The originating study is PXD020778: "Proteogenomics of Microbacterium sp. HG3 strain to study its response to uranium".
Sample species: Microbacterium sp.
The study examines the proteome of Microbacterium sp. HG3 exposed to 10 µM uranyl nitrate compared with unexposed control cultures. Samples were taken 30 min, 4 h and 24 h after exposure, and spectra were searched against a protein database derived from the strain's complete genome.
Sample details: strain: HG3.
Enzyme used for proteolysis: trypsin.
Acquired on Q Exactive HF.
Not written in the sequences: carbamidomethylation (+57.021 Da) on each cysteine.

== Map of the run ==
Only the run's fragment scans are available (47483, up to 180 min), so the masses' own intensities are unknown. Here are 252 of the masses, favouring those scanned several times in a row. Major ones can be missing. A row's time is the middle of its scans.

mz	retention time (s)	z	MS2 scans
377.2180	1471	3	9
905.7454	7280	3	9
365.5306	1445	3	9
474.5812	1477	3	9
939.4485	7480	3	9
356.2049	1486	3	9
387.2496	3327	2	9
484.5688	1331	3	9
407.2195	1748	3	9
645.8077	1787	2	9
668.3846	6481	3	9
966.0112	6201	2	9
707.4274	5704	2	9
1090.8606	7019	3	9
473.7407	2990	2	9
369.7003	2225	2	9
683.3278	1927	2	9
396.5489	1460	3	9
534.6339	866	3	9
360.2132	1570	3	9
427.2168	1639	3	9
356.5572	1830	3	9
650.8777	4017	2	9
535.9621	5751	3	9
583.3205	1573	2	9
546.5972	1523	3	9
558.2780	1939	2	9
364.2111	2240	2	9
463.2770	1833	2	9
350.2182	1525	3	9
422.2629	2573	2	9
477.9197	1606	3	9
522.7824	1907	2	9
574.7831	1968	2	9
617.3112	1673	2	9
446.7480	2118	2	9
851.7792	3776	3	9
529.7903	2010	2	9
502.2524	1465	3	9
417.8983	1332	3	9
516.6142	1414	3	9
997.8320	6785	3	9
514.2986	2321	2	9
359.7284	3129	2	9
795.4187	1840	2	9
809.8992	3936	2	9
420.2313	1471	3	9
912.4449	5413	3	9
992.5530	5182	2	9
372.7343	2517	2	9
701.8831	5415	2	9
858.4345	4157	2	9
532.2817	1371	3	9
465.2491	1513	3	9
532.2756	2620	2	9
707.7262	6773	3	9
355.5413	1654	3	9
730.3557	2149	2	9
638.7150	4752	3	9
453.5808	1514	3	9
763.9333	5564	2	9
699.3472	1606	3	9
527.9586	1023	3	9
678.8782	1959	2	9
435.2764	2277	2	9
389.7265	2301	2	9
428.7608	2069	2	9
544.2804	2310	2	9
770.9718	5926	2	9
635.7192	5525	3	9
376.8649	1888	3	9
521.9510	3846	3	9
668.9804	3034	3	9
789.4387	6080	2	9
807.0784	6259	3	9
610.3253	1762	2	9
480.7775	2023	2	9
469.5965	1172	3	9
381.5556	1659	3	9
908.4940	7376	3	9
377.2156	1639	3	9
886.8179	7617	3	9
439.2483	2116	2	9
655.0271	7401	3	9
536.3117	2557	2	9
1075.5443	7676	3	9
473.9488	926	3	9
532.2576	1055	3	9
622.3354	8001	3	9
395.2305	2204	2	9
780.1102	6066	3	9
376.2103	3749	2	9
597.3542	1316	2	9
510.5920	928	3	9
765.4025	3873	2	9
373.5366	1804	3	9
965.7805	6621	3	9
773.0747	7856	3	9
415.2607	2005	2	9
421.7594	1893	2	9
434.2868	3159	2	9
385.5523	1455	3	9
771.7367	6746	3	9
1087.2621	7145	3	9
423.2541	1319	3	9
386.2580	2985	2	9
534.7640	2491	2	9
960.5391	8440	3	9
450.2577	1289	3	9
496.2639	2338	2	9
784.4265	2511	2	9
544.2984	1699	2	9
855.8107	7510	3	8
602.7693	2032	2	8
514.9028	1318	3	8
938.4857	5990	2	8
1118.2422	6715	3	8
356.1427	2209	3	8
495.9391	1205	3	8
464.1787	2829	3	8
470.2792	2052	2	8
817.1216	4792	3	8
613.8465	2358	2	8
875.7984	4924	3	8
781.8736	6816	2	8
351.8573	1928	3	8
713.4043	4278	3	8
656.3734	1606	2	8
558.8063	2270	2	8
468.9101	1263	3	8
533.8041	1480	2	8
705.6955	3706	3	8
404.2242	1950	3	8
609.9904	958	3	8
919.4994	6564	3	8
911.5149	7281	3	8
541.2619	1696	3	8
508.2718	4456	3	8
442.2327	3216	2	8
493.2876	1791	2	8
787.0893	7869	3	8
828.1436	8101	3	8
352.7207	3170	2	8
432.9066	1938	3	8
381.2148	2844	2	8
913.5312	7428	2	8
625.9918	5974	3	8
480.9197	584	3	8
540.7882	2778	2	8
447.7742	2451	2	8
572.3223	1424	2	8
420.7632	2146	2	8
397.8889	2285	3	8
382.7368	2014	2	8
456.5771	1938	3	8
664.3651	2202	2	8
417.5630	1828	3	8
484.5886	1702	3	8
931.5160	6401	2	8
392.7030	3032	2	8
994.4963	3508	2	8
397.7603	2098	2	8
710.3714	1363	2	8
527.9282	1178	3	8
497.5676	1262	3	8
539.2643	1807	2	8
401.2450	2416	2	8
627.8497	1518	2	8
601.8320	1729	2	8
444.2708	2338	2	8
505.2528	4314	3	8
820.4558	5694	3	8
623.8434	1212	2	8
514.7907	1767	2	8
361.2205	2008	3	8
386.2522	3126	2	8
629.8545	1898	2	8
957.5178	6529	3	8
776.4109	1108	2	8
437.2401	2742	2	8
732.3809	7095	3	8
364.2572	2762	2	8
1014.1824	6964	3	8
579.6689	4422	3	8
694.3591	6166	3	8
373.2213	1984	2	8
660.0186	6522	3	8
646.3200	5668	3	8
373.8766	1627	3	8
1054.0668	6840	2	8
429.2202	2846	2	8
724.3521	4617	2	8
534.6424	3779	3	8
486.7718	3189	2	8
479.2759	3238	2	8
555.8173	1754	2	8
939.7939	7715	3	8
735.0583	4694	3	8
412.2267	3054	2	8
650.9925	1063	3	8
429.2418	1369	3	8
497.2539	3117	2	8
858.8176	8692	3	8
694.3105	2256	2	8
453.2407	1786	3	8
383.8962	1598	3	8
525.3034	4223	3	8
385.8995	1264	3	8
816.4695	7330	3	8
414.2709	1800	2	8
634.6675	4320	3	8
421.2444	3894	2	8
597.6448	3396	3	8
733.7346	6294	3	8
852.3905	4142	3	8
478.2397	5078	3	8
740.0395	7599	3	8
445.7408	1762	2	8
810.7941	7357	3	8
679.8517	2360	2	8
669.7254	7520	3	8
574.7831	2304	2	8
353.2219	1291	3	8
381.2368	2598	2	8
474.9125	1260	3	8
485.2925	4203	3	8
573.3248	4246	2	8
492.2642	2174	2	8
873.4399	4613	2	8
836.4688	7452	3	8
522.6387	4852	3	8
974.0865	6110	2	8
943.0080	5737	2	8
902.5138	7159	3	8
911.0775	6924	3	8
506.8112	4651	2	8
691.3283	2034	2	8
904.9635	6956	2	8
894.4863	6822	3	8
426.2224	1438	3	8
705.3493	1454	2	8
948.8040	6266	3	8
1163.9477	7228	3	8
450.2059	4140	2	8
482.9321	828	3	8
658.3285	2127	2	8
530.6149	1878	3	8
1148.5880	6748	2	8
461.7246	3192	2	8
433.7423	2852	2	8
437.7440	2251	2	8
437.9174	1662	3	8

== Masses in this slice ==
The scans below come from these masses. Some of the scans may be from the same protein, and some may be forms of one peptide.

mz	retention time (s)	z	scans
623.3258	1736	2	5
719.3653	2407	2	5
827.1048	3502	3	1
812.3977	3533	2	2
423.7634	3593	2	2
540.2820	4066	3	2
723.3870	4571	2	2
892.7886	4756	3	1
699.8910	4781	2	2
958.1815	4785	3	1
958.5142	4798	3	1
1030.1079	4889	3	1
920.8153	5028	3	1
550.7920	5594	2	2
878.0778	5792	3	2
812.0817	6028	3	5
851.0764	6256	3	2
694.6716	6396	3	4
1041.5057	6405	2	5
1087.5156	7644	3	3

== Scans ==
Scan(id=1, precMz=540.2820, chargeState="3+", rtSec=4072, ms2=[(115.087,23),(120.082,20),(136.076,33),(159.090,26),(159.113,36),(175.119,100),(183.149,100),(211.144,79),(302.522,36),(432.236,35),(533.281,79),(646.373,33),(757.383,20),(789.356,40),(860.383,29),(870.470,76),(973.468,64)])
Ion assignments: 175.119 y(1), 432.236 y(3), 533.281 y(4), 646.373 y(5), 789.356 b(7), 860.383 b(8), 973.468 b(9), 115.087 a(2), 136.076 Imm-Y, 159.090 Imm-W
Matches:
1) AAYRPDDALLTWAR: 0.90

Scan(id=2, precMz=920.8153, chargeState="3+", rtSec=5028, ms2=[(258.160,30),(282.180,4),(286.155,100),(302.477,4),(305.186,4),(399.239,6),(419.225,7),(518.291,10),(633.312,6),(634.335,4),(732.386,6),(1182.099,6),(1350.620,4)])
Ion assignments: 305.186 y(3), 419.225 y(4), 518.291 y(5), 633.312 y(6), 732.386 y(7), 286.155 b(2), 399.239 b(3), 258.160 a(2)
Matches:
1) VWLPSGGSLVIDRTEAM(+15.99)TVVDVNTGK: 0.90
Protein: Ribonuclease E (MLI01_09690, A0A4Y4B779, Microbacterium maritypicum)

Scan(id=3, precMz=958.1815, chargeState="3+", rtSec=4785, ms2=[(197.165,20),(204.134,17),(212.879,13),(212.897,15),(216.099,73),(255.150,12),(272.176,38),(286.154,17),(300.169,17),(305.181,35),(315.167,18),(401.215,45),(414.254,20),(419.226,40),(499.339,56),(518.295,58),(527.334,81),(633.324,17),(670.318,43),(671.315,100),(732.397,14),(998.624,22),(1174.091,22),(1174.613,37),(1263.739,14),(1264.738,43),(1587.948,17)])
Relative to scan 2, this peptide measures about 112.10 Da heavier. Shared peaks include scan 2's y(3), y(4), y(5), y(6) and y(7).
Ion assignments: 204.134 y(2), 305.181 y(3), 419.226 y(4), 518.295 y(5), 633.324 y(6), 732.397 y(7), 414.254 b(3), 527.334 b(4), 401.215 y(4)-H2O, 499.339 a(4), 315.167 internal VNT
Matches:
1) KVWLPSGGSLVIDRTEAMTVVDVNTGK: 0.90
Protein: Ribonuclease E (MLI01_09690, A0A4Y4B779, Microbacterium maritypicum)

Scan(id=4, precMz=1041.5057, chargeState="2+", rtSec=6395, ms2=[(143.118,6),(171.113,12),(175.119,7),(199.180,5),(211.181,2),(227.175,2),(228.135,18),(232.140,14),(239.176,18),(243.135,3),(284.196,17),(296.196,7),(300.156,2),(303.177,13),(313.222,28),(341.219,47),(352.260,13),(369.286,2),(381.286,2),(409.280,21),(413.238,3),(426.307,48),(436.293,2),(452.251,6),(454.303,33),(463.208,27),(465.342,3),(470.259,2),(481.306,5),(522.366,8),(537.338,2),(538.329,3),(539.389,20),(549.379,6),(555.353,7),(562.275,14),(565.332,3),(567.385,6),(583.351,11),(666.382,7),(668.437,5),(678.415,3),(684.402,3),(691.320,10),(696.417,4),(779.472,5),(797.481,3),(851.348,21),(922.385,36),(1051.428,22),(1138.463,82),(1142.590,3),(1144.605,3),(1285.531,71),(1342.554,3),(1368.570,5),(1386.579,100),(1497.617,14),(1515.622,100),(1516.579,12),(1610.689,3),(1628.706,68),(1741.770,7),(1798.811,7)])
Ion assignments: 175.119 y(1), 232.140 y(2), 303.177 y(3), 463.208 y(4), 562.275 y(5), 691.320 y(6), 851.348 y(7), 922.385 y(8), 1051.428 y(9), 1138.463 y(10), 1285.531 y(11), 1386.579 y(12), 1515.622 y(13), 1628.706 y(14), 1741.770 y(15), 1798.811 y(16), 171.113 b(2), 284.196 b(3), 341.219 b(4), 454.303 b(5), 567.385 b(6), 797.481 b(8), 1368.570 y(12)-H2O, 1497.617 y(13)-H2O, 1610.689 y(14)-H2O, 436.293 b(5)-H2O, 549.379 b(6)-H2O, 678.415 b(7)-H2O, 779.472 b(8)-H2O, 143.118 a(2), 313.222 a(4), 426.307 a(5), 539.389 a(6), 199.180 internal LL-CO, 227.175 internal LL, 228.135 internal GLG, 243.135 internal LE, 413.238 internal GLLE
Matches:
1) LGLGLLETFSEACEVCAGR: 0.99
Protein: Ribonuclease E (MLI01_09690, A0A4Y4B779, Microbacterium maritypicum)

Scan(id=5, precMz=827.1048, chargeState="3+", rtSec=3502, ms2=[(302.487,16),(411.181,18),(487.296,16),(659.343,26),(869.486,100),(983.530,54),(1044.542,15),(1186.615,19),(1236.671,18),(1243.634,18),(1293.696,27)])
Ion assignments: 487.296 y(5), 659.343 y(7), 869.486 y(9), 983.530 y(10), 1236.671 y(13), 1293.696 y(14), 411.181 b(3), 1044.542 b(10), 1186.615 b(12), 1243.634 b(13)
Matches:
1) CLHALAGHALAAGPGVNPIGDAALGR: 0.90

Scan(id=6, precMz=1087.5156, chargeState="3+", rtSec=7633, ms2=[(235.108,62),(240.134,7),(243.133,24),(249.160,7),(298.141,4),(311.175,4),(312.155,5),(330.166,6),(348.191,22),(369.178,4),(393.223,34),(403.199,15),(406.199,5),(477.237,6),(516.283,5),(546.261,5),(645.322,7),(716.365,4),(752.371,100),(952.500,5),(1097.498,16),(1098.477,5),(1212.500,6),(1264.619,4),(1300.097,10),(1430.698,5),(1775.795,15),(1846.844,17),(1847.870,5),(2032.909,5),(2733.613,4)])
Ion assignments: 393.223 y(3), 752.371 y(6), 1097.498 y(9), 1212.500 y(10), 235.108 b(2), 348.191 b(3), 477.237 b(4), 546.261 b(5)-H2O, 645.322 b(6)-H2O, 716.365 b(7)-H2O, 243.133 internal LE, 312.155 internal LES-H2O, 330.166 internal LES, 406.199 internal YLE
Matches:
1) AYLESVAPDLLERVEAYEDETDPFDAFR: 0.90
Protein: Ribonuclease E (MLI01_09690, A0A4Y4B779, Microbacterium maritypicum)

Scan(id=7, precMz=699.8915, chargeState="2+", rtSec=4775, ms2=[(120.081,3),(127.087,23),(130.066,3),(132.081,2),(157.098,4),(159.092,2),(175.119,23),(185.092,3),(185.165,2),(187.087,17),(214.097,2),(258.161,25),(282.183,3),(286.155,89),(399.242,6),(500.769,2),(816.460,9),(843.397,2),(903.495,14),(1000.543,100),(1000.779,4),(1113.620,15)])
Ion assignments: 175.119 y(1), 816.460 y(8), 903.495 y(9), 1000.543 y(10), 500.769 y(10) 2+, 1113.620 y(11), 286.155 b(2), 399.242 b(3), 258.161 a(2), 157.098 internal PS-CO, 185.092 internal PS, 159.092 Imm-W
Matches:
1) VWLPSGGSLVIDR: 0.90
Protein: Ribonuclease E (MLI01_09690, A0A4Y4B779, Microbacterium maritypicum)

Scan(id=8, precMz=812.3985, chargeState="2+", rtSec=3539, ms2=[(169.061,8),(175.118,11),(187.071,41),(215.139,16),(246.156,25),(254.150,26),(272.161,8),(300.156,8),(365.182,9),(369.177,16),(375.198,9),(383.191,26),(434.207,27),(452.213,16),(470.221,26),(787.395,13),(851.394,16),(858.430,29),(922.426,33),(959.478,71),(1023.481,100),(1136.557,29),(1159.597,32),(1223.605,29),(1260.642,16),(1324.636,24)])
Ion assignments: 175.118 y(1), 246.156 y(2), 375.198 y(3), 851.394 y(7), 922.426 y(8), 1023.481 y(9), 1136.557 y(10), 1223.605 y(11), 1324.636 y(12), 187.071 b(2), 300.156 b(3), 787.395 y(7)-CH4SO, 858.430 y(8)-CH4SO, 959.478 y(9)-CH4SO, 1159.597 y(11)-CH4SO, 1260.642 y(12)-CH4SO, 169.061 b(2)-H2O, 383.191 b(4)-H2O, 470.221 b(5)-H2O, 272.161 a(3), 215.139 internal IT
Matches:
1) EGITSITASM(+15.99)IEEAR: 0.99
Protein: Homoserine dehydrogenase (F6W70_06435, A0AAD3ZZJ3, Microbacterium maritypicum)

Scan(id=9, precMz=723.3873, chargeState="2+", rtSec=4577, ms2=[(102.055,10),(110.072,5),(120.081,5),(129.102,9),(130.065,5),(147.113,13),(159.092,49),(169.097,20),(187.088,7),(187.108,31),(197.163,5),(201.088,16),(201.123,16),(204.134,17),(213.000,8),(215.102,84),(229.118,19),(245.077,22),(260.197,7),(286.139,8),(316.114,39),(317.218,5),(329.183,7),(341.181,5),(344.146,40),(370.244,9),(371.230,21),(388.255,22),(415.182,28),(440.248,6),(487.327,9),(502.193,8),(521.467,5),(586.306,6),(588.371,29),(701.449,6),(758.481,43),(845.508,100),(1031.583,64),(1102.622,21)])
Ion assignments: 147.113 y(1), 260.197 y(2), 388.255 y(3), 487.327 y(4), 588.371 y(5), 701.449 y(6), 758.481 y(7), 845.508 y(8), 1031.583 y(9), 1102.622 y(10), 215.102 b(2), 344.146 b(3), 415.182 b(4), 129.102 y(1)-H2O, 370.244 y(3)-H2O, 371.230 y(3)-NH3, 187.108 a(2), 201.088 internal EA, 201.123 internal TV, 245.077 internal DE, 316.114 internal DEA, 329.183 internal TVQ, 502.193 internal DEAW, 102.055 Imm-E, 159.092 Imm-W
Matches:
1) VDEAWSGITVQLK: 0.99
Protein: LemA family protein (F6W70_05135, A0A4Y4B5M3, Microbacterium maritypicum)

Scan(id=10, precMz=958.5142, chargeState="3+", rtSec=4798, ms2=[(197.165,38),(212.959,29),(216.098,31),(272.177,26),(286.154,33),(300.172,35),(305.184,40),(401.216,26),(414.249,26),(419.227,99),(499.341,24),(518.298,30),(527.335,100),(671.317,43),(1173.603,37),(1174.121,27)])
Ion assignments: 305.184 y(3), 419.227 y(4), 518.298 y(5), 1173.603 y(23) 2+, 414.249 b(3), 527.335 b(4), 401.216 y(4)-H2O, 499.341 a(4), 216.098 internal NT, 272.177 internal WL-CO, 286.154 internal VW, 300.172 internal WL
Matches:
1) KVWLPSGGSLVIDRTEAMTVVDVNTGK at M+1: 0.60
Protein: Ribonuclease E (MLI01_09690, A0A4Y4B779, Microbacterium maritypicum), if the peptide is right

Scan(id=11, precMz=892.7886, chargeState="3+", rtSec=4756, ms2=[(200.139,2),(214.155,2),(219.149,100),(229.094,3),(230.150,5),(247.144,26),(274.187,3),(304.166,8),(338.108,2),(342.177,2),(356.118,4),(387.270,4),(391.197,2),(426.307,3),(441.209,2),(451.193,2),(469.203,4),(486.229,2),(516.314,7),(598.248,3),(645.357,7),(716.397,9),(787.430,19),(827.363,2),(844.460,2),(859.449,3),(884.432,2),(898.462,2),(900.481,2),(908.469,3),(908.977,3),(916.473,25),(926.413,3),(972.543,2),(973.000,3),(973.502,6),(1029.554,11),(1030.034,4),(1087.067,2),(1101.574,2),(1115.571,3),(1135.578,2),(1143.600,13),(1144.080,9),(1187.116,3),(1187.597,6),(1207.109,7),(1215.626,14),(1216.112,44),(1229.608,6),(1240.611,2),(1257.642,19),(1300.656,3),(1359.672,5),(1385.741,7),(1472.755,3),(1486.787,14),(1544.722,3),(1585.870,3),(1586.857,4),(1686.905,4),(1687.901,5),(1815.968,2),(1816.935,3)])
Ion assignments: 274.187 y(2), 387.270 y(3), 516.314 y(4), 645.357 y(5), 716.397 y(6), 787.430 y(7), 916.473 y(8), 1029.554 y(9), 1143.600 y(10), 1257.642 y(11), 1385.741 y(12), 1486.787 y(13), 1585.870 y(14), 1686.905 y(15), 908.469 y(16) 2+, 973.000 y(17) 2+, 247.144 b(2), 304.166 b(3), 391.197 b(4), 898.462 y(8)-H2O, 1240.611 y(11)-NH3, 1207.109 y(23)-NH3 2+, 219.149 a(2), 229.094 internal NN, 230.150 internal TK, 342.177 internal NNL, 908.977 y(16) 2+ isotope, 973.502 y(17) 2+ isotope, 1687.901 y(15) isotope
Matches:
1) FVGSGGNLEETVTKNNLEAAEEIVR: 0.99
Protein: Ribonuclease E (MLI01_09690, A0A4Y4B779, Microbacterium maritypicum)

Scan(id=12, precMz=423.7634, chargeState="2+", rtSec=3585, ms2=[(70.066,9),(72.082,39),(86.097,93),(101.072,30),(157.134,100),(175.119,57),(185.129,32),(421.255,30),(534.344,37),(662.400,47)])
Ion assignments: 175.119 y(1), 421.255 y(3), 534.344 y(4), 662.400 y(5), 185.129 b(2), 157.134 a(2), 72.082 Imm-V, 86.097 Imm-L/I, 101.072 Imm-Q
Matches:
1) ALQLVFR: 0.99
Protein: ROK family protein (PWF71_00555, A0AAJ6AP53, Microbacterium maritypicum)

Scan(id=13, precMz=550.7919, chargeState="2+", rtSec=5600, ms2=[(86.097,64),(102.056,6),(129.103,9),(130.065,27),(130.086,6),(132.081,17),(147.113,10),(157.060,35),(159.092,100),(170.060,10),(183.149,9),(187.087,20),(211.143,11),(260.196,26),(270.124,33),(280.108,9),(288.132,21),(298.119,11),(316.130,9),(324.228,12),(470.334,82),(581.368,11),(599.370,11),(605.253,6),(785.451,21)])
Ion assignments: 147.113 y(1), 260.196 y(2), 470.334 y(4), 599.370 y(5), 785.451 y(6), 316.130 b(2), 129.103 y(1)-H2O, 130.086 y(1)-NH3, 581.368 y(5)-H2O, 298.119 b(2)-H2O, 102.056 a(1), 288.132 a(2), 183.149 internal PL-CO, 211.143 internal PL, 324.228 internal PLL, 86.097 Imm-L/I, 159.092 Imm-W
Matches:
1) EWWEPLLK: 0.99

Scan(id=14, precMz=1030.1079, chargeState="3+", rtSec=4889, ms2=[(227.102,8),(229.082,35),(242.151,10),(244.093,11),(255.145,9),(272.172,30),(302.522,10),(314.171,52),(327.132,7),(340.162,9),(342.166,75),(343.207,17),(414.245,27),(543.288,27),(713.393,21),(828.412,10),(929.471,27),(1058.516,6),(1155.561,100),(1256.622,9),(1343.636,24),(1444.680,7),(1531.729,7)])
Ion assignments: none
Matches: no peptide assigned

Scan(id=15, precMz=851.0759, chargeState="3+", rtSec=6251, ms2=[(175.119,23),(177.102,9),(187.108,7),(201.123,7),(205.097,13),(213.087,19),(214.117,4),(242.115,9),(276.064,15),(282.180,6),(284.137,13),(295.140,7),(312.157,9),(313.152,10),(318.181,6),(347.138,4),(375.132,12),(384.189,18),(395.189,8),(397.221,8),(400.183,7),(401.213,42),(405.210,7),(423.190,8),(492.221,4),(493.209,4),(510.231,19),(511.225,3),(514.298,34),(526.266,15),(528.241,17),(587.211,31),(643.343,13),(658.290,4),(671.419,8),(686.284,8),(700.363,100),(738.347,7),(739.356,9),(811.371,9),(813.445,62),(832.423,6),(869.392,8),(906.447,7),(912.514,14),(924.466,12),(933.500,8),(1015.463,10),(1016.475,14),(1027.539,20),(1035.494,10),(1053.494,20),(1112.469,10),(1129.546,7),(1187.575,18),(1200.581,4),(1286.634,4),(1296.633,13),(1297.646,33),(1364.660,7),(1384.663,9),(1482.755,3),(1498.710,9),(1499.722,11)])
Ion assignments: 175.119 y(1), 401.213 y(3), 514.298 y(4), 643.343 y(5), 700.363 y(6), 813.445 y(7), 912.514 y(8), 1027.539 y(9), 1187.575 y(10), 1286.634 y(11), 1498.710 y(13), 242.115 b(3), 313.152 b(4), 400.183 b(5), 528.241 b(6), 811.371 b(8), 924.466 b(9), 1053.494 b(10), 1364.660 b(13), 384.189 y(3)-NH3, 1384.663 y(12)-NH3, 295.140 b(4)-H2O, 510.231 b(6)-H2O, 906.447 b(9)-H2O, 1035.494 b(10)-H2O, 214.117 a(3), 213.087 internal PD, 276.064 internal CD, 284.137 internal PW, 312.157 internal PDV, 375.132 internal DVC, 397.221 internal PWL, 526.266 internal PWLE, 587.211 internal PDVCD, 686.284 internal PDVCDV, 738.347 internal PWLEPD, 1499.722 y(13) isotope
Matches:
1) SGPASQPWLEPDVCDVIGELPER: 0.99

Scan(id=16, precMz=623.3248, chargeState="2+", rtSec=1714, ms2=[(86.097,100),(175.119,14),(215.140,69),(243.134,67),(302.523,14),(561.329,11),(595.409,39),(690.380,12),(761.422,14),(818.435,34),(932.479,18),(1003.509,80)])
Ion assignments: 175.119 y(1), 561.329 y(5), 690.380 y(6), 761.422 y(7), 818.435 y(8), 932.479 y(9), 1003.509 y(10), 243.134 b(2), 215.140 a(2), 86.097 Imm-L/I
Matches:
1) IEANGAESISVR: 0.99
Protein: Homoserine dehydrogenase (F6W70_06435, A0AAD3ZZJ3, Microbacterium maritypicum)

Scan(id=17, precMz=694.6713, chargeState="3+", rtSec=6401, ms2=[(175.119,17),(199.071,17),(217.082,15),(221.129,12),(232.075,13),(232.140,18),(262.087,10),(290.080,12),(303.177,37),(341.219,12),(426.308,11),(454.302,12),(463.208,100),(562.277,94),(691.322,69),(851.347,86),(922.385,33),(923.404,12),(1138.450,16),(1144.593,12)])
Same neutral mass as scan 4, in a different charge state and at about the same time. The peaks in common include that scan's y(1), y(2), y(3), y(4), y(5), y(6), y(7) and y(8).
Ion assignments: 175.119 y(1), 232.140 y(2), 303.177 y(3), 463.208 y(4), 562.277 y(5), 691.322 y(6), 851.347 y(7), 922.385 y(8), 341.219 b(4), 454.302 b(5), 426.308 a(5), 199.071 internal SE-H2O, 217.082 internal SE, 232.075 internal AC, 262.087 internal CE-CO, 290.080 internal CE
Matches:
1) LGLGLLETFSEACEVCAGR: 0.99
Protein: Ribonuclease E (MLI01_09690, A0A4Y4B779, Microbacterium maritypicum)

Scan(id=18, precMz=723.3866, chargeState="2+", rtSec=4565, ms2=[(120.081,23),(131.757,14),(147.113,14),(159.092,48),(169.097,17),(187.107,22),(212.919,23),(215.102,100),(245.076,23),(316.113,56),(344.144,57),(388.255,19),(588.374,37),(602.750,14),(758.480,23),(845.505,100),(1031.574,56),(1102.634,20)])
Same precursor as scan 9 and at about the same time. Recurring here: that scan's b(3), y(1), y(3), y(5), y(7), y(8), y(9) and y(10).
Ion assignments: 147.113 y(1), 388.255 y(3), 588.374 y(5), 758.480 y(7), 845.505 y(8), 1031.574 y(9), 1102.634 y(10), 215.102 b(2), 344.144 b(3), 187.107 a(2), 245.076 internal DE, 316.113 internal DEA, 159.092 Imm-W
Matches:
1) VDEAWSGITVQLK: 0.99
Protein: LemA family protein (F6W70_05135, A0A4Y4B5M3, Microbacterium maritypicum)

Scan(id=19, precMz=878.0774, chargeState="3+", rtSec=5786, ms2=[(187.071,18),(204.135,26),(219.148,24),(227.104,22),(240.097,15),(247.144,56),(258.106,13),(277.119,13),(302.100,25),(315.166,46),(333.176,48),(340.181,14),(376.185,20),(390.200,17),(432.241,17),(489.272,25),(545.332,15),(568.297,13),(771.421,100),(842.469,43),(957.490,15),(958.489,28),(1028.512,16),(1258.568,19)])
Ion assignments: 204.135 y(2), 333.176 y(3), 432.241 y(4), 545.332 y(5), 771.421 y(7), 842.469 y(8), 957.490 y(9), 1028.512 y(10), 1258.568 y(12), 247.144 b(2), 376.185 b(3), 489.272 b(4), 315.166 y(3)-H2O, 219.148 a(2), 187.071 internal DA, 227.104 internal PE, 240.097 internal EQ-H2O, 258.106 internal EQ, 277.119 internal FE, 302.100 internal ADD, 390.200 internal FEL, 568.297 internal PELVE
Matches:
1) VFELLDAEEQEADDADAPELVEGK: 0.99

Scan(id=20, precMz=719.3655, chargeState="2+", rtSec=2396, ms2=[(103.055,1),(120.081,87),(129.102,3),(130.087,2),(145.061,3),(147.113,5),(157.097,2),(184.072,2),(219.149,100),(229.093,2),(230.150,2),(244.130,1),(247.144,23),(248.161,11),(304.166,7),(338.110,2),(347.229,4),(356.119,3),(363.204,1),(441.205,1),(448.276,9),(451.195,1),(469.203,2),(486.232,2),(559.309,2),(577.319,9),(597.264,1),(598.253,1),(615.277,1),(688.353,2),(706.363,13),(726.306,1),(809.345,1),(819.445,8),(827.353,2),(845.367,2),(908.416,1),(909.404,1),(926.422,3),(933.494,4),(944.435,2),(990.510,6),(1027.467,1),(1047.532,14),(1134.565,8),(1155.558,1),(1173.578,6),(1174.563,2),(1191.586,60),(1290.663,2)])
Against scan 11, the neutral mass is about 1238.63 Da lighter. Shared peaks include scan 11's b(2) and b(3). Shifted by that mass: that scan's y(12) to 147.113 (y(1) here), y(13) to 248.161 (y(2) here), y(15) to 448.276 (y(4) here).
Ion assignments: 147.113 y(1), 248.161 y(2), 347.229 y(3), 448.276 y(4), 577.319 y(5), 706.363 y(6), 819.445 y(7), 933.494 y(8), 990.510 y(9), 1047.532 y(10), 1134.565 y(11), 1191.586 y(12), 1290.663 y(13), 247.144 b(2), 304.166 b(3), 129.102 y(1)-H2O, 130.087 y(1)-NH3, 230.150 y(2)-H2O, 559.309 y(5)-H2O, 688.353 y(6)-H2O, 1173.578 y(12)-H2O, 1174.563 y(12)-NH3, 219.149 a(2), 145.061 internal GS, 157.097 internal VG, 229.093 internal GGN, 244.130 internal VGS, 120.081 Imm-F
Matches:
1) FVGSGGNLEETVTK: 0.99
Protein: Ribonuclease E (MLI01_09690, A0A4Y4B779, Microbacterium maritypicum)

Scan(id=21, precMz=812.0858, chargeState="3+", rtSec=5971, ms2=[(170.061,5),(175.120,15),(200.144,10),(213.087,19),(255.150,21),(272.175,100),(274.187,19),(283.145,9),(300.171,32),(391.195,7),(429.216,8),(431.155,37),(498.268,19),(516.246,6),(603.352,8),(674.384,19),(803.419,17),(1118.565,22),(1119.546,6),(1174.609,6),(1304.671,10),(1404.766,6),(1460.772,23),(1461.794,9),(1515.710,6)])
Ion assignments: 175.120 y(1), 391.195 y(3), 603.352 y(5), 674.384 y(6), 803.419 y(7), 1118.565 y(10), 1304.671 y(12), 1460.772 y(14), 300.171 b(2), 429.216 b(3), 516.246 b(9) 2+, 272.175 a(2), 213.087 internal PD
Matches:
1) WIEPDPVHGVSVTDVEAVLSER: 0.90

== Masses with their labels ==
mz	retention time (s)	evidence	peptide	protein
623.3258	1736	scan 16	IEANGAESISVR	Homoserine dehydrogenase (A0AAD3ZZJ3)
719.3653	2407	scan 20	FVGSGGNLEETVTK	Ribonuclease E (A0A4Y4B779)
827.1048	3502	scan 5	CLHALAGHALAAGPGVNPIGDAALGR	-
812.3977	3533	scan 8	EGITSITASM(+15.99)IEEAR	Homoserine dehydrogenase (A0AAD3ZZJ3)
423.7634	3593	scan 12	ALQLVFR	ROK family protein (A0AAJ6AP53)
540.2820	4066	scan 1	AAYRPDDALLTWAR	-
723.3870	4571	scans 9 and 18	VDEAWSGITVQLK	LemA family protein (A0A4Y4B5M3)
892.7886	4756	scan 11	FVGSGGNLEETVTKNNLEAAEEIVR	Ribonuclease E (A0A4Y4B779)
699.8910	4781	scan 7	VWLPSGGSLVIDR	Ribonuclease E (A0A4Y4B779)
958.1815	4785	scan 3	KVWLPSGGSLVIDRTEAMTVVDVNTGK	Ribonuclease E (A0A4Y4B779)
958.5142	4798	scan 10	KVWLPSGGSLVIDRTEAMTVVDVNTGK at M+1 (uncertain)	Ribonuclease E (A0A4Y4B779), if the peptide is right
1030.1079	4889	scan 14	not assigned	-
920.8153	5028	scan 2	VWLPSGGSLVIDRTEAM(+15.99)TVVDVNTGK	Ribonuclease E (A0A4Y4B779)
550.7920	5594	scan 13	EWWEPLLK	-
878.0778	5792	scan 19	VFELLDAEEQEADDADAPELVEGK	-
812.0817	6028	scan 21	WIEPDPVHGVSVTDVEAVLSER	-
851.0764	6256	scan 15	SGPASQPWLEPDVCDVIGELPER	-
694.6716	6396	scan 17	LGLGLLETFSEACEVCAGR	Ribonuclease E (A0A4Y4B779)
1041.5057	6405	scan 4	LGLGLLETFSEACEVCAGR	Ribonuclease E (A0A4Y4B779)
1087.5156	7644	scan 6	AYLESVAPDLLERVEAYEDETDPFDAFR	Ribonuclease E (A0A4Y4B779)

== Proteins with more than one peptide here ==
- Scans 2, 3, 4, 6, 7, 11, 17 and 20: 7 peptides of Ribonuclease E (MLI01_09690, A0A4Y4B779, Microbacterium maritypicum). These scans cover residues 530-557, 569-620 and 680-698 of its 871 residues. Scan 10 may belong here too.
- Scans 8 and 16: 2 peptides of Homoserine dehydrogenase (F6W70_06435, A0AAD3ZZJ3, Microbacterium maritypicum). These scans cover residues 227-241 and 256-267 of its 434 residues.